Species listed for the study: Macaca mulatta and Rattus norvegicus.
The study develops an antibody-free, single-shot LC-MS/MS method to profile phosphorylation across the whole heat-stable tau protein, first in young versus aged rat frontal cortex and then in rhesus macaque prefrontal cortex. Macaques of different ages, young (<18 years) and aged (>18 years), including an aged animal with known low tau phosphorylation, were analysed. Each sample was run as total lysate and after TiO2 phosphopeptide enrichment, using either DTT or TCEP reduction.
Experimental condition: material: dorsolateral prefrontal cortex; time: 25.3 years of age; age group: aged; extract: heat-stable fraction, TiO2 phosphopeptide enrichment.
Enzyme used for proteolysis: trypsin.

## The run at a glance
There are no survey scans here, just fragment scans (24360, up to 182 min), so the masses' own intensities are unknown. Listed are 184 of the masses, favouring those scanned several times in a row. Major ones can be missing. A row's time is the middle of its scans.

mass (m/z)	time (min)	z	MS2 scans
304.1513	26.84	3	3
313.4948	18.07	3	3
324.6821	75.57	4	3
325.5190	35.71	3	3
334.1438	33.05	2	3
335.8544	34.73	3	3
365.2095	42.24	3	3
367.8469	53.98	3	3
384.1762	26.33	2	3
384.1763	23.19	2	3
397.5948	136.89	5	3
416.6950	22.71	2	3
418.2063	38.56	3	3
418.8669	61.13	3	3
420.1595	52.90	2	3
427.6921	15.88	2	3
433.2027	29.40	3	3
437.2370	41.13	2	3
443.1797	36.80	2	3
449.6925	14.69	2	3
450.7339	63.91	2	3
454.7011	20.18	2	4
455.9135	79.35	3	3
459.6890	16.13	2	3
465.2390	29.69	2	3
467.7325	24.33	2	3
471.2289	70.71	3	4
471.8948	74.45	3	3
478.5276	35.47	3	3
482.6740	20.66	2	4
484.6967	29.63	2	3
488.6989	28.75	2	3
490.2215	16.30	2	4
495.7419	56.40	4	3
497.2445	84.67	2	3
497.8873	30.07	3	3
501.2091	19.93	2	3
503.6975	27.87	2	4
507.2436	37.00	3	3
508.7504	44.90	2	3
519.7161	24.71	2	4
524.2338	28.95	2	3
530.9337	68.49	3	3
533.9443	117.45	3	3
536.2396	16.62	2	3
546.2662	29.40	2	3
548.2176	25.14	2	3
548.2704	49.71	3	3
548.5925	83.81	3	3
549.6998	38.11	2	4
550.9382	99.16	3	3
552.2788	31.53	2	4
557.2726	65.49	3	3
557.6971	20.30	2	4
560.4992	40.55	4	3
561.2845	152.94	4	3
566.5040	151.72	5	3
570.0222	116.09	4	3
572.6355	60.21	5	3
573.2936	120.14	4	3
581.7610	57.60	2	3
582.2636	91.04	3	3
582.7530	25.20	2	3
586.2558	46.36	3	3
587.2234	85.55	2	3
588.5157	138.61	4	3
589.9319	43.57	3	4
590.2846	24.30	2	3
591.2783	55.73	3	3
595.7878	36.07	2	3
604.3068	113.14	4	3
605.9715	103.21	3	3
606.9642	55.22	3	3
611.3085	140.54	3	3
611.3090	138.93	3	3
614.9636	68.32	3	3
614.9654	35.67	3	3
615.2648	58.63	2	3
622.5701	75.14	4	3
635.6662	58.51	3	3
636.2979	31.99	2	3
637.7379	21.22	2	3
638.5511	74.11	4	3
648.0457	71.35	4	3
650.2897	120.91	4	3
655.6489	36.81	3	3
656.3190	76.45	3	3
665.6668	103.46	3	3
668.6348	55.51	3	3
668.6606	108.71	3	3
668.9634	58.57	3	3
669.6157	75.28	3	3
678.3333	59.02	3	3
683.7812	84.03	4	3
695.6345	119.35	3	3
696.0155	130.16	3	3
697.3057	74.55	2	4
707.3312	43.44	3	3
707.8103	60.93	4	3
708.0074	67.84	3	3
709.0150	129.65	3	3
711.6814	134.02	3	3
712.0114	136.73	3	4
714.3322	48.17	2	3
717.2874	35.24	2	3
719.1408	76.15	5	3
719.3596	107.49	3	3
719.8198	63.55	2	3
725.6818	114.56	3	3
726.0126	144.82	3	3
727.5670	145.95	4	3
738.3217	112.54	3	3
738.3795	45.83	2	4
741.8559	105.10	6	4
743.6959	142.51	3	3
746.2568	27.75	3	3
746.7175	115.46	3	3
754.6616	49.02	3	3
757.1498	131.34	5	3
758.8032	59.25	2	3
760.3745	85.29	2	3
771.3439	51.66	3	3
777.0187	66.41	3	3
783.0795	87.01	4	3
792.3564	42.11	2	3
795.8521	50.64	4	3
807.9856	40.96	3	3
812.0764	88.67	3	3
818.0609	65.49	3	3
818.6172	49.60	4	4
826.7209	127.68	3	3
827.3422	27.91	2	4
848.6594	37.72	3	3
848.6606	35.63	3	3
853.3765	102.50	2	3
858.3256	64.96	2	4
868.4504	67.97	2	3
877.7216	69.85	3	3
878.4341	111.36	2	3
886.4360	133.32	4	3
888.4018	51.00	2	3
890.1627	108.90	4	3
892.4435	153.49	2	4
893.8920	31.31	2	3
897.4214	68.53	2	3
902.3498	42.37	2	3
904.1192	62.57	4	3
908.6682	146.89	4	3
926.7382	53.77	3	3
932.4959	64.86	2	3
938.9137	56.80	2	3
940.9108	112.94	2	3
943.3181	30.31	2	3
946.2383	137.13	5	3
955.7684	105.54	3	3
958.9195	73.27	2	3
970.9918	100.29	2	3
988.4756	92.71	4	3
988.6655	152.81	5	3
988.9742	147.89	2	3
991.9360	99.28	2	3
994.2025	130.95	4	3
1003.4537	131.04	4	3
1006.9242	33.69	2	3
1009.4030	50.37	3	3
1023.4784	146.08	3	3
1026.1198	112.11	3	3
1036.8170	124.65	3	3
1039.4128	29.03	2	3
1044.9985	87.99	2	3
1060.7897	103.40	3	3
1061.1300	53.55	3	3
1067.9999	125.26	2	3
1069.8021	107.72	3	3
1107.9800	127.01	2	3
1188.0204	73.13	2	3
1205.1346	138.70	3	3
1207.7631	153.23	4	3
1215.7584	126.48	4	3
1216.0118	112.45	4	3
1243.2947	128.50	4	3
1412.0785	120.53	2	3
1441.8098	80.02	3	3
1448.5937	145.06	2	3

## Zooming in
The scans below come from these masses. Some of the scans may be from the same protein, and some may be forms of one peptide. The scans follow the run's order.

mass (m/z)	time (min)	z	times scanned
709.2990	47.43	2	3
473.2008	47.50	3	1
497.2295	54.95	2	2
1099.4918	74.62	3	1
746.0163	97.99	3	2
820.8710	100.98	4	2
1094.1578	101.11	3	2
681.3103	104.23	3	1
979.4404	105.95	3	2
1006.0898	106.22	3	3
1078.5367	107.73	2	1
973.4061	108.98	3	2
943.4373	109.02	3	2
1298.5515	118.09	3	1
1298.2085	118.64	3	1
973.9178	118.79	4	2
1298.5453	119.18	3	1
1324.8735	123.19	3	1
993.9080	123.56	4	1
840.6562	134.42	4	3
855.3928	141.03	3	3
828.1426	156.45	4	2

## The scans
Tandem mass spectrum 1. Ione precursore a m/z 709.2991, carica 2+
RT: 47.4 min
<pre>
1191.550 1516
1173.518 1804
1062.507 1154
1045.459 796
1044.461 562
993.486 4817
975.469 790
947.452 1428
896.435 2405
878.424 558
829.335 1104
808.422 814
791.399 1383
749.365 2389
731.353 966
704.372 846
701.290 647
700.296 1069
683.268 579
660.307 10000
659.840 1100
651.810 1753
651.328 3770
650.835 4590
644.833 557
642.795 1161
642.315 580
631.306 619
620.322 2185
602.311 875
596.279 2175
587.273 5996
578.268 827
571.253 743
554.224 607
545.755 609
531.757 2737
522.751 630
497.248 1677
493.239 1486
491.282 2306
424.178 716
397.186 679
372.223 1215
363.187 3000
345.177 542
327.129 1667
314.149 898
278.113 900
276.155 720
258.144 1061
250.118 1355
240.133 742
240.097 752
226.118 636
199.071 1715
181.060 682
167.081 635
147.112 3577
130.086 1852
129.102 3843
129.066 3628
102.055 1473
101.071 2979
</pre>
Rank 1: GAES[+79.9663]PFEEKSEK
Confidence: very strong
Source protein: Microtubule-associated protein 1B (EGK_16567, G7MU92)
Fragment ions:
  101.071 a2
  102.055 immonium E
  129.066 b2
  129.102 y1-H2O
  130.086 y1-NH3
  147.112 y1
  240.097 b3-H2O
  258.144 y2-H2O
  276.155 y2
  327.129 b4-H3PO4
  345.177 y3-H2O
  363.187 y3
  424.178 b5-H3PO4
  491.282 y4
  497.248 y8²⁺
  531.757 y9-H3PO4²⁺
  571.253 b6-H3PO4
  596.279 y10-H3PO4²⁺
  602.311 y5-H2O
  620.322 y5
  631.306 int. PFEEK
  660.307 precursor-H3PO4²⁺
  700.296 precursor-H2O²⁺
  731.353 y6-H2O
  749.365 y6
  829.335 b8-H3PO4
  878.424 y7-H2O
  896.435 y7
  975.469 y8-H2O
  993.486 y8
  1044.461 b10-H3PO4
  1062.507 y9-H3PO4
  1191.550 y10-H3PO4

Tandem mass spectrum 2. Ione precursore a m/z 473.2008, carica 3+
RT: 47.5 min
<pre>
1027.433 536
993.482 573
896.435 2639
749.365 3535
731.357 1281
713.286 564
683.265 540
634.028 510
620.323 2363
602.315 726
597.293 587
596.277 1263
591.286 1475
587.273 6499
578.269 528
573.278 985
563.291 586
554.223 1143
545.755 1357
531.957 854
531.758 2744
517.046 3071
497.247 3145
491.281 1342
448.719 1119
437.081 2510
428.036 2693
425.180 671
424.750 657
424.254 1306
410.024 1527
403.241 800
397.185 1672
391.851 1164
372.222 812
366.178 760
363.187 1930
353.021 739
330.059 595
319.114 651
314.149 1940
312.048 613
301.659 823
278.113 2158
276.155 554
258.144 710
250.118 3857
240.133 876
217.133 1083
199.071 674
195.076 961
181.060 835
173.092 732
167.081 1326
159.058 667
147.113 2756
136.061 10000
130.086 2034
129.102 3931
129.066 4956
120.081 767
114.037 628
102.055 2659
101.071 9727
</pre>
The same neutral mass as scan 1, in a different charge state and at about the same time. The peaks in common include that scan's y2, y3, y4, y5, y6, y7, y8 and y8²⁺.
Rank 1: GAES[+79.9663]PFEEKSEK
Confidence: very strong
Source protein: Microtubule-associated protein 1B (EGK_16567, G7MU92)
Fragment ions:
  101.071 a2
  102.055 immonium E
  120.081 immonium F
  129.066 b2
  129.102 y1-H2O
  130.086 y1-NH3
  147.113 y1
  173.092 y3-H2O²⁺
  258.144 y2-H2O
  276.155 y2
  301.659 y5-H2O²⁺
  363.187 y3
  366.178 y6-H2O²⁺
  448.719 y7²⁺
  491.281 y4
  497.247 y8²⁺
  531.758 y9-H3PO4²⁺
  596.277 y10-H3PO4²⁺
  602.315 y5-H2O
  620.323 y5
  731.357 y6-H2O
  749.365 y6
  896.435 y7
  993.482 y8

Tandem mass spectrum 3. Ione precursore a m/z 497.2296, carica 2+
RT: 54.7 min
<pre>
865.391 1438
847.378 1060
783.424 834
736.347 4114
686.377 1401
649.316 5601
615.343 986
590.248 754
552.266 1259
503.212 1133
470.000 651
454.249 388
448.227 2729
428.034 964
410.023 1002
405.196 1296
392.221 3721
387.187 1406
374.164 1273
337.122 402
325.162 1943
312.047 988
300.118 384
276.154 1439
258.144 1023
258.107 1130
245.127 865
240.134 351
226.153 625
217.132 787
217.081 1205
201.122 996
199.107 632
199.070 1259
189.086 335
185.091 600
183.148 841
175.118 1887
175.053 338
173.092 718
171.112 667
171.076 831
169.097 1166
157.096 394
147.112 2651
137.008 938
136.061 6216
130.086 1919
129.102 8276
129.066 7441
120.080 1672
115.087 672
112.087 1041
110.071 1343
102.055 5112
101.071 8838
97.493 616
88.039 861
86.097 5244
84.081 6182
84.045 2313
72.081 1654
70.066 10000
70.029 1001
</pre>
Against scan 2, the neutral mass is about 424.14 Da lighter. Recurring here: that scan's b2, y1 and y2.
Rank 1: GAESPFEEK
Confidence: very strong
Source protein: Microtubule-associated protein 1B (EGK_16567, G7MU92)
Fragment ions:
  70.066 immonium P
  84.045 immonium E-H2O
  84.081 immonium K-NH3
  101.071 a2
  102.055 immonium E
  120.080 immonium F
  129.066 b2
  129.102 y1-H2O
  130.086 y1-NH3
  147.112 y1
  157.096 int. SP-CO
  185.091 int. SP
  189.086 int. ES-CO
  199.070 int. ES-H2O
  217.081 int. ES
  217.132 int. PF-CO
  245.127 int. PF
  258.107 b3
  258.144 y2-H2O
  276.154 y2
  325.162 y5²⁺
  387.187 y3-H2O
  405.196 y3
  503.212 int. PFEE
  552.266 y4
  649.316 y5
  736.347 y6
  847.378 y7-H2O
  865.391 y7

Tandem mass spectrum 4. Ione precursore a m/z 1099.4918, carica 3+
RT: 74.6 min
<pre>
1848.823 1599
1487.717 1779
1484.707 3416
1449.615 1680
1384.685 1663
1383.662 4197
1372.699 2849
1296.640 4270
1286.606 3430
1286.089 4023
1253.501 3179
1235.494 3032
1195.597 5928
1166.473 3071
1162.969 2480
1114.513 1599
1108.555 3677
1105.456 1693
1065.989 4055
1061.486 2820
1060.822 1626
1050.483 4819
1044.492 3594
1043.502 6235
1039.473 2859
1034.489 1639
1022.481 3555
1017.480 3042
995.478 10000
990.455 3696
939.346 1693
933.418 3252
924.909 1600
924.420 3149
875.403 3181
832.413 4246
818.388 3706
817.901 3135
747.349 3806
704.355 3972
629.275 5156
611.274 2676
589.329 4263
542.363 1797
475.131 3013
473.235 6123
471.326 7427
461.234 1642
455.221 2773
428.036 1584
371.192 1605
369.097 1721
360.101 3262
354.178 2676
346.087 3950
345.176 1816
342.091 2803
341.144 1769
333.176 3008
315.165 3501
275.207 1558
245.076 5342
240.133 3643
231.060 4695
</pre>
Rank 1: SEKQSS[+79.9663]PDQVSPVSEM[+15.9949]TSTSLYQDKQEGK
Confidence: moderate
Not ruled out: SEKQS[+79.9663]SPDQVSPVSEM[+15.9949]TSTSLYQDKQEGK (very weak)
Same sequence; the site is what is uncertain.
Source protein: Microtubule-associated protein 1B (EGK_16567, G7MU92)
Fragment ions under the best match:
  315.165 y3-H2O
  333.176 y3
  341.144 int. PDQ
  345.176 b3
  371.192 int. SPVS
  455.221 b4-H2O
  461.234 y4
  473.235 b4
  589.329 y5
  704.355 y6
  832.413 y7
  924.420 y16²⁺
  939.346 b8
  995.478 y8
  1022.481 y18²⁺
  1065.989 y19²⁺
  1108.555 y9
  1166.473 b10
  1195.597 y10
  1235.494 b11-H2O
  1253.501 b11
  1296.640 y11
  1383.662 y12
  1449.615 b13
  1484.707 y13

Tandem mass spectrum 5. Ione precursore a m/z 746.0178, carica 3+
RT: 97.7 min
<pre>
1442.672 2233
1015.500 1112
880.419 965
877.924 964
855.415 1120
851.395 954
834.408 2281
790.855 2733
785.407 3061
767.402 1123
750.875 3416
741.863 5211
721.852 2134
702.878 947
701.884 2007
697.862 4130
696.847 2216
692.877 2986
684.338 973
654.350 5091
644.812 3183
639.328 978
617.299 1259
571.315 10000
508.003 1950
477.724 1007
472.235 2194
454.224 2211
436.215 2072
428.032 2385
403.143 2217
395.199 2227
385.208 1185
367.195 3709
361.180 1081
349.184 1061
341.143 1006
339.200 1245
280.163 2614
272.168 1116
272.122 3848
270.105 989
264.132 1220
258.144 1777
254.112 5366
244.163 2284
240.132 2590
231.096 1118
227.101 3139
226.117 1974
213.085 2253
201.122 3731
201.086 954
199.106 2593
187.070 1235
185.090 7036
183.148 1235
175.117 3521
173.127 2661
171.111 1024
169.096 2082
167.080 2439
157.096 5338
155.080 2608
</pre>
Rank 1: SPSLSPSPPS[+79.9663]PIEKT[+79.9663]PLGER
Confidence: strong
Source protein: Microtubule-associated protein 1B (EGK_16567, G7MU92)
Fragment ions:
  157.096 a2
  167.080 b2-H2O
  171.111 int. LG
  173.127 int. SL-CO
  175.117 y1
  185.090 b2
  187.070 int. GE
  201.122 int. SL
  240.132 int. EK-H2O
  254.112 b3-H2O
  258.144 int. EK
  272.122 b3
  361.180 y3
  367.195 b4-H2O
  385.208 b4
  454.224 b5-H2O
  472.235 b5
  571.315 y5
  644.812 y11-H3PO4²⁺
  654.350 y6-H3PO4
  741.863 y13-H3PO4²⁺
  790.855 y13²⁺
  880.419 y7

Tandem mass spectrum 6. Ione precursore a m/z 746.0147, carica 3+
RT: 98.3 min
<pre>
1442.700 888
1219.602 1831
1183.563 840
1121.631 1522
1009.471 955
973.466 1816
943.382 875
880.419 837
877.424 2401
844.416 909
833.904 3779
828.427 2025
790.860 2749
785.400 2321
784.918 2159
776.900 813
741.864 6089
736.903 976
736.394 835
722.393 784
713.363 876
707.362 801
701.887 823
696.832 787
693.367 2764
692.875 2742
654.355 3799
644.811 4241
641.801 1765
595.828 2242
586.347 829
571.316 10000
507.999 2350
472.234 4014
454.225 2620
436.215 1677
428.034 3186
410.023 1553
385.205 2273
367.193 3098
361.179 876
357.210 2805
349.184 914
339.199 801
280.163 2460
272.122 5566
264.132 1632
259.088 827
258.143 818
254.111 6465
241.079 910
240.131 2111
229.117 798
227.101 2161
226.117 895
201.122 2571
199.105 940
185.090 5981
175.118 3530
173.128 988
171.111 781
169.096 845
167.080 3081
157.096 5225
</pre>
Rank 1: SPSLSPSPPS[+79.9663]PIEKT[+79.9663]PLGER
Confidence: weak
Not ruled out: SPSLSPSPPS[+79.9663]PLEKT[+79.9663]PLGER (weak)
Leucine and isoleucine cannot be told apart here.
Source protein: Microtubule-associated protein 1B (EGK_16567, G7MU92)
Fragment ions under the best match:
  157.096 a2
  167.080 b2-H2O
  171.111 int. LG
  173.128 int. SL-CO
  175.118 y1
  185.090 b2
  201.122 int. SL
  240.131 int. EK-H2O
  254.111 b3-H2O
  258.143 int. EK
  272.122 b3
  357.210 a4
  361.179 y3
  367.193 b4-H2O
  385.205 b4
  454.225 b5-H2O
  472.234 b5
  571.316 y5
  644.811 y11-H3PO4²⁺
  654.355 y6-H3PO4
  741.864 y13-H3PO4²⁺
  790.860 y13²⁺
  833.904 y15-H3PO4²⁺
  877.424 y16-H3PO4²⁺
  880.419 y7
  1009.471 y8
  1121.631 y10-H3PO4
  1219.602 y10

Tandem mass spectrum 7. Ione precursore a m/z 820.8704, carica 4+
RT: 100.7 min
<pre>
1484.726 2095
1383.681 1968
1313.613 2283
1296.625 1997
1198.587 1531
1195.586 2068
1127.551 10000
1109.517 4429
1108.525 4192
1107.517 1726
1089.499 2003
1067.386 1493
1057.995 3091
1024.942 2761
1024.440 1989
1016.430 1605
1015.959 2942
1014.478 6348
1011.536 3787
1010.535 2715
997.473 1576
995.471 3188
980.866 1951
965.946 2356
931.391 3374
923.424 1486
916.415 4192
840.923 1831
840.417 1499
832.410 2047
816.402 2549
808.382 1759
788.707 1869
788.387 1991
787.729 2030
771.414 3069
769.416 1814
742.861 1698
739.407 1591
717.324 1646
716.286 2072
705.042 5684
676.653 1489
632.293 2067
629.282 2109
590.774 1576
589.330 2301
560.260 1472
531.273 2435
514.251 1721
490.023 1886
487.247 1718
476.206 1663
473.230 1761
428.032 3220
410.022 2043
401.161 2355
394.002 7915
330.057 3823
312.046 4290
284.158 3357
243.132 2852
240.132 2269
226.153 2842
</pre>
Rank 1: SEKQSS[+79.9663]PDQVSPVSEMTSTSLYQDKQEGK
Confidence: strong
Source protein: Microtubule-associated protein 1B (EGK_16567, G7MU92)
Fragment ions:
  284.158 int. VSP
  473.230 b4
  560.260 b5
  589.330 y5
  629.282 b6-H3PO4
  676.653 y18³⁺
  742.861 y13²⁺
  808.382 y14²⁺
  832.410 y7
  916.415 y16²⁺
  965.946 y17²⁺
  995.471 y8
  1014.478 y18²⁺
  1057.995 y19²⁺
  1067.386 b9
  1107.517 y20²⁺
  1195.586 y10
  1296.625 y11
  1383.681 y12
  1484.726 y13

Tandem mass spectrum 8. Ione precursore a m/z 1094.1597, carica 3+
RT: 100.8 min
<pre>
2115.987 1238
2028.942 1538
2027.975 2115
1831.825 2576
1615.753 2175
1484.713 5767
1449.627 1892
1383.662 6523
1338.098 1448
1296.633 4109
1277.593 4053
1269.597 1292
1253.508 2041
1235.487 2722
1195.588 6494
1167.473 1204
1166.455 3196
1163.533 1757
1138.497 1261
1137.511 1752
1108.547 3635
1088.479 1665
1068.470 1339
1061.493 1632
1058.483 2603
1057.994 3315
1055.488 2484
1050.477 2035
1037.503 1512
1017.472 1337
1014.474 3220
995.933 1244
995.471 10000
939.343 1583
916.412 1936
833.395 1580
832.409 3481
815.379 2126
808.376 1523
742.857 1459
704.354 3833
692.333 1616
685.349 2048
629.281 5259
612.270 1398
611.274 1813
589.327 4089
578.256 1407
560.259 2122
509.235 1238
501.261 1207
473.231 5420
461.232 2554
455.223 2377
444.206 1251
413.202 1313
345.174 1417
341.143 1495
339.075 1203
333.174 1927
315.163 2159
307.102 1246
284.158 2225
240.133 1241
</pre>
Same neutral mass as scan 7, in a different charge state and at about the same time. Recurring here: scan 7's y11, y12, y13, y13²⁺, y14²⁺, y16²⁺, y18²⁺ and y19²⁺.
Rank 1: SEKQSS[+79.9663]PDQVSPVSEMTSTSLYQDKQEGK
Confidence: strong
Source protein: Microtubule-associated protein 1B (EGK_16567, G7MU92)
Fragment ions:
  284.158 int. VSP
  315.163 y3-H2O
  333.174 y3
  341.143 int. PDQ
  345.174 b3
  413.202 int. PVSE
  444.206 y4-NH3
  455.223 b4-H2O
  461.232 y4
  473.231 b4
  560.259 b5
  578.256 b11-H3PO4²⁺
  589.327 y5
  629.281 b6-H3PO4
  692.333 y12²⁺
  704.354 y6
  742.857 y13²⁺
  808.376 y14²⁺
  815.379 y7-NH3
  832.409 y7
  916.412 y16²⁺
  939.343 b8
  995.471 y8
  1014.474 y18²⁺
  1057.994 y19²⁺
  1061.493 precursor-H3PO4³⁺
  1068.470 b10-H3PO4
  1088.479 precursor-NH3³⁺
  1108.547 y9
  1166.455 b10
  1195.588 y10
  1235.487 b11-H2O
  1253.508 b11
  1277.593 y23²⁺
  1296.633 y11
  1383.662 y12
  1449.627 b13
  1484.713 y13
  1615.753 y14
  1831.825 y16

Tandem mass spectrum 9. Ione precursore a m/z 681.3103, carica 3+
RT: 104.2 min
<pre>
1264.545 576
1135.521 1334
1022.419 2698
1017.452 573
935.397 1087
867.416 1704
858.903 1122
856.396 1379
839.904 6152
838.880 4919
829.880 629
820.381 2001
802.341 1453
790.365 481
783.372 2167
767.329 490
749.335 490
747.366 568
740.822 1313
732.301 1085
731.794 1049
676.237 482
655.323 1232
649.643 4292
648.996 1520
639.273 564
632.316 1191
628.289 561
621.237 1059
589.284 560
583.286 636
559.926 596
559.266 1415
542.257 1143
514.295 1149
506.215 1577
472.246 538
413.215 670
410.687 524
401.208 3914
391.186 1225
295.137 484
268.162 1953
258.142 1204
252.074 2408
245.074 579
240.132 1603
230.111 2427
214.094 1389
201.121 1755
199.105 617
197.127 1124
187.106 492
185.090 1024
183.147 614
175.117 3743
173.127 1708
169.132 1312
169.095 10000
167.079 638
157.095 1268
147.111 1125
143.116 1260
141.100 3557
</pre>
Rank 1: PAVPVS[+79.9663]FEISDAKDDSER
Confidence: very strong
Source protein: Microtubule-associated protein 1B (EGK_16567, G7MU92)
Fragment ions:
  141.100 a2
  169.095 b2
  175.117 y1
  268.162 b3
  391.186 y3
  410.687 y7²⁺
  506.215 y4
  621.237 y5
  732.301 y6-NH3
  740.822 y13-H3PO4²⁺
  749.335 y6
  790.365 y14-H3PO4²⁺
  820.381 y7
  838.880 y15-H3PO4²⁺
  935.397 y8
  1022.419 y9
  1135.521 y10
  1264.545 y11

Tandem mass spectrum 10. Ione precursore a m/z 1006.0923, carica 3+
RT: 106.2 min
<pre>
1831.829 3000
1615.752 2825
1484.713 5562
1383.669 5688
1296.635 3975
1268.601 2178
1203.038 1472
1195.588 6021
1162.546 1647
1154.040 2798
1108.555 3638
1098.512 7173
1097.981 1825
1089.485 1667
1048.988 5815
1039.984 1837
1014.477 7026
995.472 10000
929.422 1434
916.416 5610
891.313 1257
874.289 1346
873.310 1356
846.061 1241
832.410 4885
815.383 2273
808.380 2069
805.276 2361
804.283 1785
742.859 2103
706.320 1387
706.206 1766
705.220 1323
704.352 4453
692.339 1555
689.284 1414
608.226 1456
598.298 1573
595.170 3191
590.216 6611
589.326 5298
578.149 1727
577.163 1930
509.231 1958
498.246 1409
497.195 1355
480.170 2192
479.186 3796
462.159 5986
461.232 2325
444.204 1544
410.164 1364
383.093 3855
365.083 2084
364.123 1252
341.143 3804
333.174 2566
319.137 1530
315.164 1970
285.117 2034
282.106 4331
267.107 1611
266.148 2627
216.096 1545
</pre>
Against scan 7, this peptide measures about 264.20 Da lighter. Recurring here: scan 7's y10, y11, y12, y13, y13²⁺, y14²⁺, y16²⁺ and y18²⁺.
Rank 1: QSS[+79.9663]PDQVS[+79.9663]PVSEMTSTSLYQDKQEGK
Confidence: very strong
Source protein: Microtubule-associated protein 1B (EGK_16567, G7MU92)
Fragment ions:
  216.096 b2
  285.117 b3-H3PO4
  315.164 y3-H2O
  333.174 y3
  341.143 int. PDQ
  364.123 int. VS[+79.9663]P
  365.083 b3-H2O
  383.093 b3
  444.204 y4-NH3
  461.232 y4
  497.195 b5-H3PO4
  577.163 b5-H2O
  578.149 b5-NH3
  589.326 y5
  595.170 b5
  598.298 y10²⁺
  692.339 y12²⁺
  704.352 y6
  705.220 b6-H2O
  706.206 b6-NH3
  742.859 y13²⁺
  804.283 b7-H2O
  805.276 b7-NH3
  808.380 y14²⁺
  815.383 y7-NH3
  832.410 y7
  891.313 b8-H3PO4
  916.416 y16²⁺
  995.472 y8
  1014.477 y18²⁺
  1048.988 y19-H3PO4²⁺
  1097.981 y19²⁺
  1098.512 y20-H3PO4²⁺
  1108.555 y9
  1162.546 y21-H3PO4²⁺
  1195.588 y10
  1296.635 y11
  1383.669 y12
  1484.713 y13
  1615.752 y14
  1831.829 y16

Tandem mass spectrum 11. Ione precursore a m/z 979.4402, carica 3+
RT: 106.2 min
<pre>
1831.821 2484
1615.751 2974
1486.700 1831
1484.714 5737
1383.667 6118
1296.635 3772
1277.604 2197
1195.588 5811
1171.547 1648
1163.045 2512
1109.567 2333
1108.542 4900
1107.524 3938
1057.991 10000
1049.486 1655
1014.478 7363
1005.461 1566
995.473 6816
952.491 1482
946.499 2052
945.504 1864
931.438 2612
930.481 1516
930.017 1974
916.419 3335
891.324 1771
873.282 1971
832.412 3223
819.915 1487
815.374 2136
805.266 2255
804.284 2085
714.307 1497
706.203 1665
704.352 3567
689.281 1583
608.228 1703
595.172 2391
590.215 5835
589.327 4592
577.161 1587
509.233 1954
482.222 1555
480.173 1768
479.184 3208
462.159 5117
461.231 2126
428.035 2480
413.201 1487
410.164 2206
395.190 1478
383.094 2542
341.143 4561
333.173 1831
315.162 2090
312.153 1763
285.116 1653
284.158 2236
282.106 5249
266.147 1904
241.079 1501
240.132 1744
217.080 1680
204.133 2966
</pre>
Against scan 10, this peptide measures about 79.96 Da lighter. Recurring here: that scan's y10, y11, y12, y13, y14, y16, y16²⁺ and y18²⁺. Shifted by that mass, divided by the ion's charge: scan 10's y19²⁺ to 1057.991.
Rank 1: QSS[+79.9663]PDQVSPVSEMTSTSLYQDKQEGK
Confidence: moderate
Not ruled out: QS[+79.9663]SPDQVSPVSEMTSTSLYQDKQEGK (very weak)
Same sequence; the site is what is uncertain.
Source protein: Microtubule-associated protein 1B (EGK_16567, G7MU92)
Fragment ions under the best match:
  204.133 y2
  217.080 int. SE
  266.147 int. VSP-H2O
  284.158 int. VSP
  285.116 b3-H3PO4
  315.162 y3-H2O
  333.173 y3
  341.143 int. PDQ
  383.094 b3
  413.201 int. PVSE
  461.231 y4
  577.161 b5-H2O
  589.327 y5
  595.172 b5
  704.352 y6
  706.203 b6-NH3
  804.284 b7-H2O
  805.266 b7-NH3
  832.412 y7
  891.324 b8-H2O
  916.419 y16²⁺
  995.473 y8
  1014.478 y18²⁺
  1049.486 y19-NH3²⁺
  1057.991 y19²⁺
  1107.524 y20²⁺
  1163.045 y21-NH3²⁺
  1171.547 y21²⁺
  1195.588 y10
  1277.604 y23²⁺
  1296.635 y11
  1383.667 y12
  1484.714 y13
  1615.751 y14
  1831.821 y16

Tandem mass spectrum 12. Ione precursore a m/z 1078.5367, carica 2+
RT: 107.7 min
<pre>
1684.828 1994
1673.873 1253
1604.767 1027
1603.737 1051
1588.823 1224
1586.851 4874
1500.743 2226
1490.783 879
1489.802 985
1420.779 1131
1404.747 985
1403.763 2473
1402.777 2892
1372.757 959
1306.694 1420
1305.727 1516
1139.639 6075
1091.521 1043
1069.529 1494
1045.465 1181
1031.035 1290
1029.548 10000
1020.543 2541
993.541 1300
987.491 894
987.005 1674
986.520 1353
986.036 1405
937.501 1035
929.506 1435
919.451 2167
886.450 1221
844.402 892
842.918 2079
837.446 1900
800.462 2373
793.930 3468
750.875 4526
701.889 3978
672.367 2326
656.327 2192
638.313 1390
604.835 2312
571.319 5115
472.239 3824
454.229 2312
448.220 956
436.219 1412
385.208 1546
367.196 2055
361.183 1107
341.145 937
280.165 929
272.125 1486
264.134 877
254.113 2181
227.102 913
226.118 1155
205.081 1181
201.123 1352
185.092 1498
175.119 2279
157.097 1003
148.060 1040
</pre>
Rank 1: SPSLSPSPPS[+79.9663]PIEKTPLGER
Confidence: weak
Not ruled out: SPSLSPSPPS[+79.9663]PLEKTPLGER (weak)
Leucine and isoleucine cannot be told apart here.
Source protein: Microtubule-associated protein 1B (EGK_16567, G7MU92)
Fragment ions under the best match:
  157.097 a2
  175.119 y1
  185.092 b2
  201.123 int. SL
  254.113 b3-H2O
  272.125 b3
  361.183 y3
  367.196 b4-H2O
  385.208 b4
  454.229 b5-H2O
  472.239 b5
  571.319 y5
  604.835 y11-H3PO4²⁺
  638.313 b7-H2O
  656.327 b7
  672.367 y6
  701.889 y13-H3PO4²⁺
  750.875 y13²⁺
  793.930 y15-H3PO4²⁺
  800.462 y7
  837.446 y16-H3PO4²⁺
  842.918 y15²⁺
  919.451 b10-H3PO4
  929.506 y8
  937.501 y18-H3PO4²⁺
  986.036 y19-H3PO4²⁺
  1029.548 precursor-H3PO4²⁺
  1069.529 precursor-H2O²⁺
  1139.639 y10
  1402.777 y13-H3PO4
  1489.802 y14-H3PO4
  1500.743 y13
  1586.851 y15-H3PO4
  1673.873 y16-H3PO4
  1684.828 y15

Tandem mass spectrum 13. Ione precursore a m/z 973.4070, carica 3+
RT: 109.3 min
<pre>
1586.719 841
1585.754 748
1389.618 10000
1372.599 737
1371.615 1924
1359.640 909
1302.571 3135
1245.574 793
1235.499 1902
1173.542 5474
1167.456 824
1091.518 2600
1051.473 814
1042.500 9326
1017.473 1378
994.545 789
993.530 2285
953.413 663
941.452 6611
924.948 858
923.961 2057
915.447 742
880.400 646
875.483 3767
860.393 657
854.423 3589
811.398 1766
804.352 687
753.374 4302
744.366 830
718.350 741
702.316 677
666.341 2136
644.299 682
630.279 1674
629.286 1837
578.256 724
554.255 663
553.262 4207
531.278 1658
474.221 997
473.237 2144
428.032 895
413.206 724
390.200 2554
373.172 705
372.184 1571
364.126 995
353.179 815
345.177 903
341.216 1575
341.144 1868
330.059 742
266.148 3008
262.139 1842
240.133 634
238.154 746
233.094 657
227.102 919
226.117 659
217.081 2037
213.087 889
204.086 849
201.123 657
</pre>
Rank 1: SEKQSS[+79.9663]PDQVS[+79.9663]PVSEMTSTSLYQDK
Confidence: moderate
Not ruled out: SEKQS[+79.9663]SPDQVS[+79.9663]PVSEMTSTSLYQDK (very weak)
Same sequence; the site is what is uncertain.
Source protein: Microtubule-associated protein 1B (EGK_16567, G7MU92)
Fragment ions under the best match:
  201.123 int. SL
  213.087 int. PD
  217.081 b2
  233.094 int. MT
  262.139 y2
  341.144 int. PDQ
  345.177 b3
  364.126 int. VS[+79.9663]P
  372.184 y3-H2O
  373.172 y3-NH3
  390.200 y3
  473.237 b4
  553.262 y4
  629.286 b6-H3PO4
  666.341 y5
  753.374 y6
  854.423 y7
  941.452 y8
  1042.500 y9
  1173.542 y10
  1235.499 b11-H3PO4
  1302.571 y11
  1371.615 y12-H2O
  1372.599 y12-NH3
  1389.618 y12
  1585.754 y14

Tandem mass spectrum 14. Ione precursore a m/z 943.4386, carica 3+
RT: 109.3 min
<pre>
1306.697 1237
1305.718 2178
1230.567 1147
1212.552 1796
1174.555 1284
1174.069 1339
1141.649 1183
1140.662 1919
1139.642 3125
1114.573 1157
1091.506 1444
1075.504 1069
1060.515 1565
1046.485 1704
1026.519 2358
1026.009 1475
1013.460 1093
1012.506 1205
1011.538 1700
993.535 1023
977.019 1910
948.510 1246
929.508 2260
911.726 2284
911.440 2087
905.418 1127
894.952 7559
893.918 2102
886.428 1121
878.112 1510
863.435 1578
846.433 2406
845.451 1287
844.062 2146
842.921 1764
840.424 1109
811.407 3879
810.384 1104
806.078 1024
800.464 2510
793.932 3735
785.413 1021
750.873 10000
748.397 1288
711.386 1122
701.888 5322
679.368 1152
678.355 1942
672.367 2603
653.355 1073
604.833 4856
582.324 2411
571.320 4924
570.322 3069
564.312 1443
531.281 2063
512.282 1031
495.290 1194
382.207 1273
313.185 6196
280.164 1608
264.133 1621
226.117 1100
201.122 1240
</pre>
Rank 1: LSPSKS[+79.9663]PSLS[+79.9663]PSPPS[+79.9663]PLEKTPLGER
Confidence: very weak
Not ruled out: LSPSKS[+79.9663]PS[+79.9663]LSPSPPS[+79.9663]PLEKTPLGER (very weak); LSPS[+79.9663]KSPS[+79.9663]LSPSPPS[+79.9663]PLEKTPLGER (very weak); LSPS[+79.9663]KSPSLS[+79.9663]PSPPS[+79.9663]PLEKTPLGER (very weak)
Same sequence; the site is what is uncertain.
Source protein: Microtubule-associated protein 1B (EGK_16567, G7MU92)
Fragment ions under the best match:
  201.122 b2
  280.164 b3-H2O
  313.185 int. PSK
  495.290 b5-H2O
  570.322 y10²⁺
  571.320 y5
  582.324 b6-H3PO4
  604.833 y11-H3PO4²⁺
  653.355 y12-H3PO4²⁺
  672.367 y6
  679.368 b7-H3PO4
  701.888 y13-H3PO4²⁺
  750.873 y13²⁺
  793.932 y15-H3PO4²⁺
  800.464 y7
  842.921 y15²⁺
  929.508 y8
  1026.009 y19-H3PO4²⁺
  1026.519 y19-H3PO4²⁺ isotope
  1046.485 b10-H3PO4
  1139.642 y10
  1230.567 b12-H3PO4
  1305.718 y12-H3PO4

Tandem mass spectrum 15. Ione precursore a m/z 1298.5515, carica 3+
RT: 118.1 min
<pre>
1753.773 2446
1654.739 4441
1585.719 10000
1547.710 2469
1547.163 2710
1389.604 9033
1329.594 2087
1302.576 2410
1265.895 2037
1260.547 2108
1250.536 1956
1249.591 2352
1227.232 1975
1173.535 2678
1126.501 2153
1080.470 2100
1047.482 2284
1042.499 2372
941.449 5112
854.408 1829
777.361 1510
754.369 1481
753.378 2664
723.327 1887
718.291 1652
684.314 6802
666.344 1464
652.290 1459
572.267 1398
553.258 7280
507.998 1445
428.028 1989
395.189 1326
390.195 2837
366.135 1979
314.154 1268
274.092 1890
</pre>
Rank 1: GAESPFEEKSEKQSS[+79.9663]PDQVS[+79.9663]PVSEMTSTSLYQDK isolated at M+1
Confidence: very weak
Not ruled out: GAES[+79.9663]PFEEKSEKQSSPDQVS[+79.9663]PVSEMTSTSLYQDK isolated at M+1 (very weak); GAESPFEEKS[+79.9663]EKQSSPDQVS[+79.9663]PVSEMTSTSLYQDK isolated at M+1 (very weak); GAESPFEEKSEKQS[+79.9663]SPDQVS[+79.9663]PVSEMTSTSLYQDK isolated at M+1 (very weak)
Same sequence; the site is what is uncertain.
Source protein: Microtubule-associated protein 1B (EGK_16567, G7MU92)
Fragment ions under the best match:
  390.195 y3
  553.258 y4
  666.344 y5
  718.291 b7
  753.378 y6
  854.408 y7
  941.449 y8
  1042.499 y9
  1047.482 y19-H3PO4²⁺
  1173.535 y10
  1302.576 y11
  1389.604 y12
  1585.719 y14
  1654.739 y15-H3PO4

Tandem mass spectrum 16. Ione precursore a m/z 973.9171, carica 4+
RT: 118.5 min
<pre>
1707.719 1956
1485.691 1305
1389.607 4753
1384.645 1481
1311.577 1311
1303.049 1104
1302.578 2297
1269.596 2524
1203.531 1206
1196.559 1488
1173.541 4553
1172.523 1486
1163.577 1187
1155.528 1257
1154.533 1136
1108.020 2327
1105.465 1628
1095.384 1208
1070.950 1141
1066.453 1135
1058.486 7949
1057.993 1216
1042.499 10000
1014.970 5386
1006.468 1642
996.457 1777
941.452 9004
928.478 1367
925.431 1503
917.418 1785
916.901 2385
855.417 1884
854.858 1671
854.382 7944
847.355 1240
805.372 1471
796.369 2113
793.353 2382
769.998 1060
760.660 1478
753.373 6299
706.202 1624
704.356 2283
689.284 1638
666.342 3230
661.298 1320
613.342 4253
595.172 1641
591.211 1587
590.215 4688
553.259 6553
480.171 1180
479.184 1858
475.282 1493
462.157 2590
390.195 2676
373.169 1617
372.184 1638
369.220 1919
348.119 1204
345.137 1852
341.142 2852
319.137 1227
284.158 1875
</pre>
Rank 1: GAESPFEEKSEKQSS[+79.9663]PDQVS[+79.9663]PVSEMTSTSLYQDK
Confidence: weak
Not ruled out: GAESPFEEKSEKQS[+79.9663]SPDQVS[+79.9663]PVSEMTSTSLYQDK (very weak); GAESPFEEKS[+79.9663]EKQSSPDQVS[+79.9663]PVSEMTSTSLYQDK (very weak)
Same sequence; the site is what is uncertain.
Source protein: Microtubule-associated protein 1B (EGK_16567, G7MU92), if the peptide is right
Fragment ions under the best match:
  284.158 int. PVS
  341.142 int. PDQ
  345.137 b4
  348.119 int. SEM
  372.184 y3-H2O
  373.169 y3-NH3
  390.195 y3
  553.259 y4
  666.342 y5
  753.373 y6
  941.452 y8
  1042.499 y9
  1070.950 b19²⁺
  1105.465 b20-H3PO4²⁺
  1155.528 y10-H2O
  1173.541 y10
  1203.531 b22-H3PO4²⁺
  1302.578 y11
  1389.607 y12

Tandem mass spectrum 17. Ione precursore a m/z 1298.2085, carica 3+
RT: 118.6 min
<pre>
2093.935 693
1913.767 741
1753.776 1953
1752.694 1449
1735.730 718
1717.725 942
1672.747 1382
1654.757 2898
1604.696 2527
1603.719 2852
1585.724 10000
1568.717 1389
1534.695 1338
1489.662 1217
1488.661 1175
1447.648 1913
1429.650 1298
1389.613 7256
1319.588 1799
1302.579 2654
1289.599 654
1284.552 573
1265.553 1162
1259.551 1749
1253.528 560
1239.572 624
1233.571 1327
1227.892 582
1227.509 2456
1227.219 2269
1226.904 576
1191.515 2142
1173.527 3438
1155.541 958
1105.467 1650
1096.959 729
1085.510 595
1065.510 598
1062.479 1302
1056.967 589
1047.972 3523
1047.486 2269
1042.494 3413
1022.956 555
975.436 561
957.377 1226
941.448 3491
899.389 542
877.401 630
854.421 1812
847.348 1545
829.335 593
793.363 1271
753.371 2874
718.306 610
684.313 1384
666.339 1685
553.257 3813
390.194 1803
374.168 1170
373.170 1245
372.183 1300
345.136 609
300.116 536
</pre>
Rank 1: GAESPFEEKSEKQSS[+79.9663]PDQVS[+79.9663]PVSEMTSTSLYQDK
Confidence: strong
Source protein: Microtubule-associated protein 1B (EGK_16567, G7MU92)
Fragment ions:
  345.136 b4
  372.183 y3-H2O
  373.170 y3-NH3
  374.168 int. PFE
  390.194 y3
  553.257 y4
  666.339 y5
  718.306 b7
  753.371 y6
  793.363 y14²⁺
  829.335 b8-H2O
  847.348 b8
  854.421 y7
  877.401 y16-H3PO4²⁺
  941.448 y8
  957.377 b17²⁺
  975.436 b9
  1042.494 y9
  1047.486 y19-H3PO4²⁺
  1062.479 b10
  1105.467 b20-H3PO4²⁺
  1155.541 y10-H2O
  1173.527 y10
  1191.515 b11
  1265.553 precursor-H3PO4³⁺
  1284.552 y11-H2O
  1302.579 y11
  1319.588 b12
  1389.613 y12
  1429.650 b13-H2O
  1447.648 b13
  1488.661 y13
  1489.662 y13 isotope
  1534.695 b14
  1568.717 y14-NH3
  1585.724 y14
  1603.719 b15-H3PO4
  1654.757 y15-H3PO4
  1717.725 y29-NH3²⁺
  1735.730 y15-NH3
  1752.694 y15
  1913.767 b17
  2093.935 y19-H3PO4

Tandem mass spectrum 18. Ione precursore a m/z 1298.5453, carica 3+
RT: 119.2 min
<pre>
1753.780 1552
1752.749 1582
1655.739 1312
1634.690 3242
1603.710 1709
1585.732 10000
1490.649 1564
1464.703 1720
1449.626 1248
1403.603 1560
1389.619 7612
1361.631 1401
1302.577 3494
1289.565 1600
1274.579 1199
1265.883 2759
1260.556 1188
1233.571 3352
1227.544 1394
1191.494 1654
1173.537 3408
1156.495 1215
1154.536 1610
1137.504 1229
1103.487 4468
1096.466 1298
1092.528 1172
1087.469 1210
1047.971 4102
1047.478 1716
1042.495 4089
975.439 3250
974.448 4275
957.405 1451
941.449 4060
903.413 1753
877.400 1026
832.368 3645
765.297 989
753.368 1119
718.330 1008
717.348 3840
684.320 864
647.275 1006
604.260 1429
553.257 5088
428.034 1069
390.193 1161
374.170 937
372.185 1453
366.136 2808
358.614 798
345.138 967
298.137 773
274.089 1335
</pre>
Rank 1: GAESPFEEKSEKQSS[+79.9663]PDQVS[+79.9663]PVSEMTSTSLYQDK isolated at M+1
Confidence: moderate
Not ruled out: GAESPFEEKSEKQS[+79.9663]SPDQVS[+79.9663]PVSEMTSTSLYQDK isolated at M+1 (very weak)
Same sequence; the site is what is uncertain.
Source protein: Microtubule-associated protein 1B (EGK_16567, G7MU92)
Fragment ions under the best match:
  345.138 b4
  372.185 y3-H2O
  374.170 int. PFE
  390.193 y3
  553.257 y4
  718.330 int. PFEEKS
  753.368 y6
  877.400 y16-H3PO4²⁺
  941.449 y8
  957.405 b17²⁺
  975.439 b9
  1042.495 y9
  1047.478 y19-H3PO4²⁺
  1047.971 y19-H3PO4²⁺ isotope
  1087.469 y19-H2O²⁺
  1096.466 y19²⁺
  1156.495 y10-NH3
  1173.537 y10
  1191.494 b11
  1302.577 y11
  1389.619 y12
  1585.732 y14
  1603.710 b15-H3PO4
  1752.749 y15

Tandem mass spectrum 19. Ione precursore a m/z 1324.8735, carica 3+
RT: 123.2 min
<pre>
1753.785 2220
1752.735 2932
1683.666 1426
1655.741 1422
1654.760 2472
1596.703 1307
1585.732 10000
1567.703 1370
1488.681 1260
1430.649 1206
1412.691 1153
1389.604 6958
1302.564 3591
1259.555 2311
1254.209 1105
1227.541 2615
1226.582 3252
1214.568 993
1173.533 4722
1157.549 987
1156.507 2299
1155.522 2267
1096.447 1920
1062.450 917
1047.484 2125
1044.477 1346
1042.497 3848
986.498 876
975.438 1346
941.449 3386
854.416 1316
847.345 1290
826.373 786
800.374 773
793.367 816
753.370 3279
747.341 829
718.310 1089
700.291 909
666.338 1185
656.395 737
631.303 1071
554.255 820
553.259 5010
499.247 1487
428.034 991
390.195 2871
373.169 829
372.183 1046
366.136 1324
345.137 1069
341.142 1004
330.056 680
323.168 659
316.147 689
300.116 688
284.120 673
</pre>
Compared with scan 17, this peptide measures about 79.99 Da heavier. Shared peaks include that scan's y8, y9, y10, y11, y12, y13, y14 and y14²⁺.
Rank 1: GAESPFEEKSEKQS[+79.9663]S[+79.9663]PDQVS[+79.9663]PVSEMTSTSLYQDK
Confidence: weak
Not ruled out: GAESPFEEKS[+79.9663]EKQSS[+79.9663]PDQVS[+79.9663]PVSEMTSTSLYQDK (very weak)
Same sequence; the site is what is uncertain.
Source protein: Microtubule-associated protein 1B (EGK_16567, G7MU92), if the peptide is right
Fragment ions under the best match:
  316.147 int. VSE
  341.142 int. PDQ
  345.137 b4
  372.183 y3-H2O
  373.169 y3-NH3
  390.195 y3
  553.259 y4
  631.303 int. PFEEK
  666.338 y5
  700.291 b7-H2O
  718.310 b7
  753.370 y6
  793.367 y14²⁺
  847.345 b8
  854.416 y7
  941.449 y8
  975.438 b9
  1042.497 y9
  1047.484 y19-H3PO4²⁺
  1062.450 b10
  1155.522 y10-H2O
  1156.507 y10-NH3
  1173.533 y10
  1302.564 y11
  1389.604 y12
  1430.649 b13-NH3
  1488.681 y13
  1567.703 y14-H2O
  1585.732 y14
  1654.760 y15-H3PO4
  1683.666 b15-H3PO4
  1752.735 y15

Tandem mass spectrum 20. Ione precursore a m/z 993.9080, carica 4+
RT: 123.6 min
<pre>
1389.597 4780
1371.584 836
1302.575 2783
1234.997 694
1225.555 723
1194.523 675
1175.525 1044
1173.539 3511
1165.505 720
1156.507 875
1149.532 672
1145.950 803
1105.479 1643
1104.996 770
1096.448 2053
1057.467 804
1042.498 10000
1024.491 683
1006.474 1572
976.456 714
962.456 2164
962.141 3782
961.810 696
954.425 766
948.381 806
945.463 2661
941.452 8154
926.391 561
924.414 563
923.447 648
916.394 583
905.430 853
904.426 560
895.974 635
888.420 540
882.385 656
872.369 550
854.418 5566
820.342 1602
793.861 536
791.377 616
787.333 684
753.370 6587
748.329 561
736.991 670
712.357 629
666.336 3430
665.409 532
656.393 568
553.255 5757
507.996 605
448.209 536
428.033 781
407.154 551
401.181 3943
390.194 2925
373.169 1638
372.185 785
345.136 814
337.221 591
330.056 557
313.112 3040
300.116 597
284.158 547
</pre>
Rank 1: GAESPFEEKS[+79.9663]EKQSS[+79.9663]PDQVS[+79.9663]PVSEMTSTSLYQDK
Confidence: very weak
Not ruled out: GAESPFEEKSEKQS[+79.9663]S[+79.9663]PDQVS[+79.9663]PVSEMTSTSLYQDK (very weak); GAESPFEEKS[+79.9663]EKQS[+79.9663]SPDQVS[+79.9663]PVSEMTSTSLYQDK (very weak); GAES[+79.9663]PFEEKSEKQS[+79.9663]SPDQVS[+79.9663]PVSEMTSTSLYQDK (very weak)
Same sequence; the site is what is uncertain.
Source protein: Microtubule-associated protein 1B (EGK_16567, G7MU92), if the peptide is right
Fragment ions under the best match:
  284.158 int. PVS
  345.136 b4
  372.185 y3-H2O
  373.169 y3-NH3
  390.194 y3
  407.154 int. YQD
  553.255 y4
  666.336 y5
  753.370 y6
  854.418 y7
  923.447 y8-H2O
  924.414 y8-NH3
  926.391 y16²⁺
  941.452 y8
  948.381 b17-H3PO4²⁺
  1024.491 y9-H2O
  1042.498 y9
  1156.507 y10-NH3
  1173.539 y10
  1302.575 y11
  1371.584 y12-H2O
  1389.597 y12

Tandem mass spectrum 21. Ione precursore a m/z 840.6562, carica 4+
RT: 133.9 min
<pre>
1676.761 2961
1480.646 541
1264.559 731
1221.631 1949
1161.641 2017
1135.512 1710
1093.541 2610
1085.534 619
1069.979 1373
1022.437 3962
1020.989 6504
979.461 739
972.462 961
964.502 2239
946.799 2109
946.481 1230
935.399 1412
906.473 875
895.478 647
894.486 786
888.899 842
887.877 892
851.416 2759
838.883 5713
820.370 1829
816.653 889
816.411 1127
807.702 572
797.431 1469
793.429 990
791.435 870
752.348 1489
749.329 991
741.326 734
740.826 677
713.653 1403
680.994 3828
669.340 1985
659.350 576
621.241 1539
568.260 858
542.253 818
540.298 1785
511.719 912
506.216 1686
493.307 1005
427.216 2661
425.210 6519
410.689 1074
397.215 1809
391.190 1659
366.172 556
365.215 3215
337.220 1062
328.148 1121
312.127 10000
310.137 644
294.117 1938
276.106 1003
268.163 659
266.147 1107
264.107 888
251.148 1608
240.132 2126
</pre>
Compared with scan 9, this peptide measures about 1317.69 Da heavier. Recurring here: that scan's y5, y6, y7, y7²⁺, y8, y9, y10 and y11.
Rank 1: SSHLPTEVIEKPPAVPVS[+79.9663]FEISDAKDDSER
Confidence: very strong
Source protein: Microtubule-associated protein 1B (EGK_16567, G7MU92)
Fragment ions:
  251.148 int. HL
  266.147 int. PPA
  268.163 int. PAV
  294.117 b3-H2O
  310.137 int. PTE-H2O
  312.127 b3
  328.148 int. PTE
  365.215 int. PPAV
  391.190 y3
  397.215 a4
  410.689 y7²⁺
  425.210 b4
  427.216 int. PTEV
  506.216 y4
  511.719 y9²⁺
  540.298 int. PTEVI
  568.260 y10²⁺
  621.241 y5
  669.340 int. PTEVIE
  713.653 y19³⁺
  740.826 y13-H3PO4²⁺
  741.326 y13-H3PO4²⁺ isotope
  749.329 y6
  752.348 b7
  793.429 b15²⁺
  820.370 y7
  838.883 y15-H3PO4²⁺
  851.416 b8
  887.877 y15²⁺
  935.399 y8
  946.481 b9-H2O
  964.502 b9
  972.462 y18-H3PO4²⁺
  1020.989 y19-H3PO4²⁺
  1022.437 y9
  1069.979 y19²⁺
  1093.541 b10
  1135.512 y10
  1221.631 b11
  1264.559 y11
  1480.646 y13-H3PO4
  1676.761 y15-H3PO4

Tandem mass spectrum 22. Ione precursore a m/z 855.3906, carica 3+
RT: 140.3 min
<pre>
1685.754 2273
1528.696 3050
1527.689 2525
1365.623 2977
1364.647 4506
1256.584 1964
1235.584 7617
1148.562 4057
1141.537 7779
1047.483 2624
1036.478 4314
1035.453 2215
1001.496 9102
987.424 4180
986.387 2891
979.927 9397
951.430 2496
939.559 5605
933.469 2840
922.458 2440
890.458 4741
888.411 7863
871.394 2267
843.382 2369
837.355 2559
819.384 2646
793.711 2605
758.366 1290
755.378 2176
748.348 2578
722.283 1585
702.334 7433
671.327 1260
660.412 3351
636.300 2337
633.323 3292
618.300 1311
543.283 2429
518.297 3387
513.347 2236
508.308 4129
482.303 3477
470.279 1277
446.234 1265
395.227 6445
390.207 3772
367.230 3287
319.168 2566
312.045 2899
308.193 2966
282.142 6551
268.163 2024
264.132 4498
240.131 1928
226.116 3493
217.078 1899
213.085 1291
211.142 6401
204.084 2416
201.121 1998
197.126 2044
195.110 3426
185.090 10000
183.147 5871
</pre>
Rank 1: SPPLIGSESAYESFLS[+79.9663]ADDKASGR
Confidence: very strong
Source protein: Microtubule-associated protein 1B (EGK_16567, G7MU92)
Fragment ions:
  183.147 int. PL-CO
  185.090 b2
  195.110 int. PP
  211.142 int. PL
  217.078 int. SE
  264.132 b3-H2O
  282.142 b3
  308.193 int. PPL
  319.168 y3
  367.230 a4
  390.207 y4
  395.227 b4
  508.308 b5
  518.297 y5
  618.300 y12-H3PO4²⁺
  633.323 y6
  748.348 y7
  819.384 y8
  843.382 y16-H3PO4²⁺
  888.411 y9-H3PO4
  951.430 y18-H3PO4²⁺
  979.927 y19-H3PO4²⁺
  986.387 y9
  1001.496 y10-H3PO4
  1036.478 y20-H3PO4²⁺
  1141.537 y22-H3PO4²⁺
  1148.562 y11-H3PO4
  1235.584 y12-H3PO4
  1364.647 y13-H3PO4
  1527.689 y14-H3PO4
  1528.696 y14-H3PO4 isotope
  1685.754 y16-H3PO4

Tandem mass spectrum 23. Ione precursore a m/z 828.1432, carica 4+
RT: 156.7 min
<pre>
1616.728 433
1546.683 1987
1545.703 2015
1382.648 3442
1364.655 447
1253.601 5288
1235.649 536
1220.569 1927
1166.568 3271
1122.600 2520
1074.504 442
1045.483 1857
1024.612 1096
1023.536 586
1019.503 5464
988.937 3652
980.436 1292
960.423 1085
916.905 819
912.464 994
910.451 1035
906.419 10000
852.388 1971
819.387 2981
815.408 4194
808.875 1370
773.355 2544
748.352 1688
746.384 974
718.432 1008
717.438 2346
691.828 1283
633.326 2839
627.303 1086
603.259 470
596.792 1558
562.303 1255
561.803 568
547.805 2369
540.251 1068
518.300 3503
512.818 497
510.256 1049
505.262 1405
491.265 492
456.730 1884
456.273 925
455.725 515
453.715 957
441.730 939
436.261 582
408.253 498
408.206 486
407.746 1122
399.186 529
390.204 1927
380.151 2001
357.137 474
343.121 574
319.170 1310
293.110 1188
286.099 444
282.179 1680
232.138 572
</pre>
Compared with scan 22, this peptide measures about 745.39 Da heavier. The peaks in common include scan 22's y3, y4, y5, y6, y7 and y8.
Rank 1: VLS[+79.9663]PLRS[+79.9663]PPLIGSESAYESFLSADDKASGR
Confidence: very strong
Source protein: Microtubule-associated protein 1B (EGK_16567, G7MU92)
Fragment ions:
  232.138 y2
  282.179 b3-H3PO4
  293.110 int. YE
  319.170 y3
  380.151 b3
  390.204 y4
  408.206 b7-H3PO4²⁺
  453.715 y9²⁺
  456.730 b8-H3PO4²⁺
  505.262 b9-H3PO4²⁺
  510.256 y10²⁺
  518.300 y5
  561.803 b10-H3PO4²⁺
  627.303 y12²⁺
  633.326 y6
  691.828 y13²⁺
  746.384 b6
  748.352 y7
  773.355 y14²⁺
  808.875 y15²⁺
  815.408 b7-H3PO4
  819.387 y8
  852.388 y16²⁺
  906.419 y9
  912.464 b8-H3PO4
  916.905 y17²⁺
  960.423 y18²⁺
  988.937 y19²⁺
  1019.503 y10
  1045.483 y20²⁺
  1122.600 b10-H3PO4
  1166.568 y11
  1220.569 b10
  1253.601 y12
  1382.648 y13
  1545.703 y14
  1616.728 y15

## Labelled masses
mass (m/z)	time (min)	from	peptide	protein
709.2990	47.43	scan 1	GAES[+79.9663]PFEEKSEK	Microtubule-associated protein 1B (G7MU92)
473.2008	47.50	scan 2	GAES[+79.9663]PFEEKSEK	Microtubule-associated protein 1B (G7MU92)
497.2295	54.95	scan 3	GAESPFEEK	Microtubule-associated protein 1B (G7MU92)
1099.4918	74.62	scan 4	SEKQSS[+79.9663]PDQVSPVSEM[+15.9949]TSTSLYQDKQEGK (site uncertain)	Microtubule-associated protein 1B (G7MU92)
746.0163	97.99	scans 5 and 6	SPSLSPSPPS[+79.9663]PIEKT[+79.9663]PLGER	Microtubule-associated protein 1B (G7MU92)
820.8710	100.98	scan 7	SEKQSS[+79.9663]PDQVSPVSEMTSTSLYQDKQEGK	Microtubule-associated protein 1B (G7MU92)
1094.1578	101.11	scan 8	SEKQSS[+79.9663]PDQVSPVSEMTSTSLYQDKQEGK	Microtubule-associated protein 1B (G7MU92)
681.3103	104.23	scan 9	PAVPVS[+79.9663]FEISDAKDDSER	Microtubule-associated protein 1B (G7MU92)
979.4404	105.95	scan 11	QSS[+79.9663]PDQVSPVSEMTSTSLYQDKQEGK (site uncertain)	Microtubule-associated protein 1B (G7MU92)
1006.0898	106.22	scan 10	QSS[+79.9663]PDQVS[+79.9663]PVSEMTSTSLYQDKQEGK	Microtubule-associated protein 1B (G7MU92)
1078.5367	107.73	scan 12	SPSLSPSPPS[+79.9663]PIEKTPLGER (I or L uncertain)	Microtubule-associated protein 1B (G7MU92)
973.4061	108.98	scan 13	SEKQSS[+79.9663]PDQVS[+79.9663]PVSEMTSTSLYQDK (site uncertain)	Microtubule-associated protein 1B (G7MU92)
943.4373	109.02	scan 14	LSPSKS[+79.9663]PSLS[+79.9663]PSPPS[+79.9663]PLEKTPLGER (site uncertain)	Microtubule-associated protein 1B (G7MU92)
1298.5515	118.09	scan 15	GAESPFEEKSEKQSS[+79.9663]PDQVS[+79.9663]PVSEMTSTSLYQDK isolated at M+1 (site uncertain)	Microtubule-associated protein 1B (G7MU92)
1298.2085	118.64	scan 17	GAESPFEEKSEKQSS[+79.9663]PDQVS[+79.9663]PVSEMTSTSLYQDK	Microtubule-associated protein 1B (G7MU92)
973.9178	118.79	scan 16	GAESPFEEKSEKQSS[+79.9663]PDQVS[+79.9663]PVSEMTSTSLYQDK (uncertain)	Microtubule-associated protein 1B (G7MU92), if the peptide is right
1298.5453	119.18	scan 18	GAESPFEEKSEKQSS[+79.9663]PDQVS[+79.9663]PVSEMTSTSLYQDK isolated at M+1 (site uncertain)	Microtubule-associated protein 1B (G7MU92)
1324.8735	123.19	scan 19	GAESPFEEKSEKQS[+79.9663]S[+79.9663]PDQVS[+79.9663]PVSEMTSTSLYQDK (uncertain)	Microtubule-associated protein 1B (G7MU92), if the peptide is right
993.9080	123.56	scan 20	GAESPFEEKS[+79.9663]EKQSS[+79.9663]PDQVS[+79.9663]PVSEMTSTSLYQDK (only a guess)	Microtubule-associated protein 1B (G7MU92), if the peptide is right
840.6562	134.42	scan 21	SSHLPTEVIEKPPAVPVS[+79.9663]FEISDAKDDSER	Microtubule-associated protein 1B (G7MU92)
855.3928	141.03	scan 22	SPPLIGSESAYESFLS[+79.9663]ADDKASGR	Microtubule-associated protein 1B (G7MU92)
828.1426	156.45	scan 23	VLS[+79.9663]PLRS[+79.9663]PPLIGSESAYESFLSADDKASGR	Microtubule-associated protein 1B (G7MU92)

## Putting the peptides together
- Scans 1, 2, 3, 4, 5, 6, 7, 8, 9, 10, 11, 12, 13, 14, 15, 17, 18, 21, 22 and 23: 12 peptides of Microtubule-associated protein 1B (EGK_16567, G7MU92). These scans cover residues 1251-1275, 1345-1374 and 1394-1461 of its 2468 residues. Scans 16, 19 and 20 may belong here too.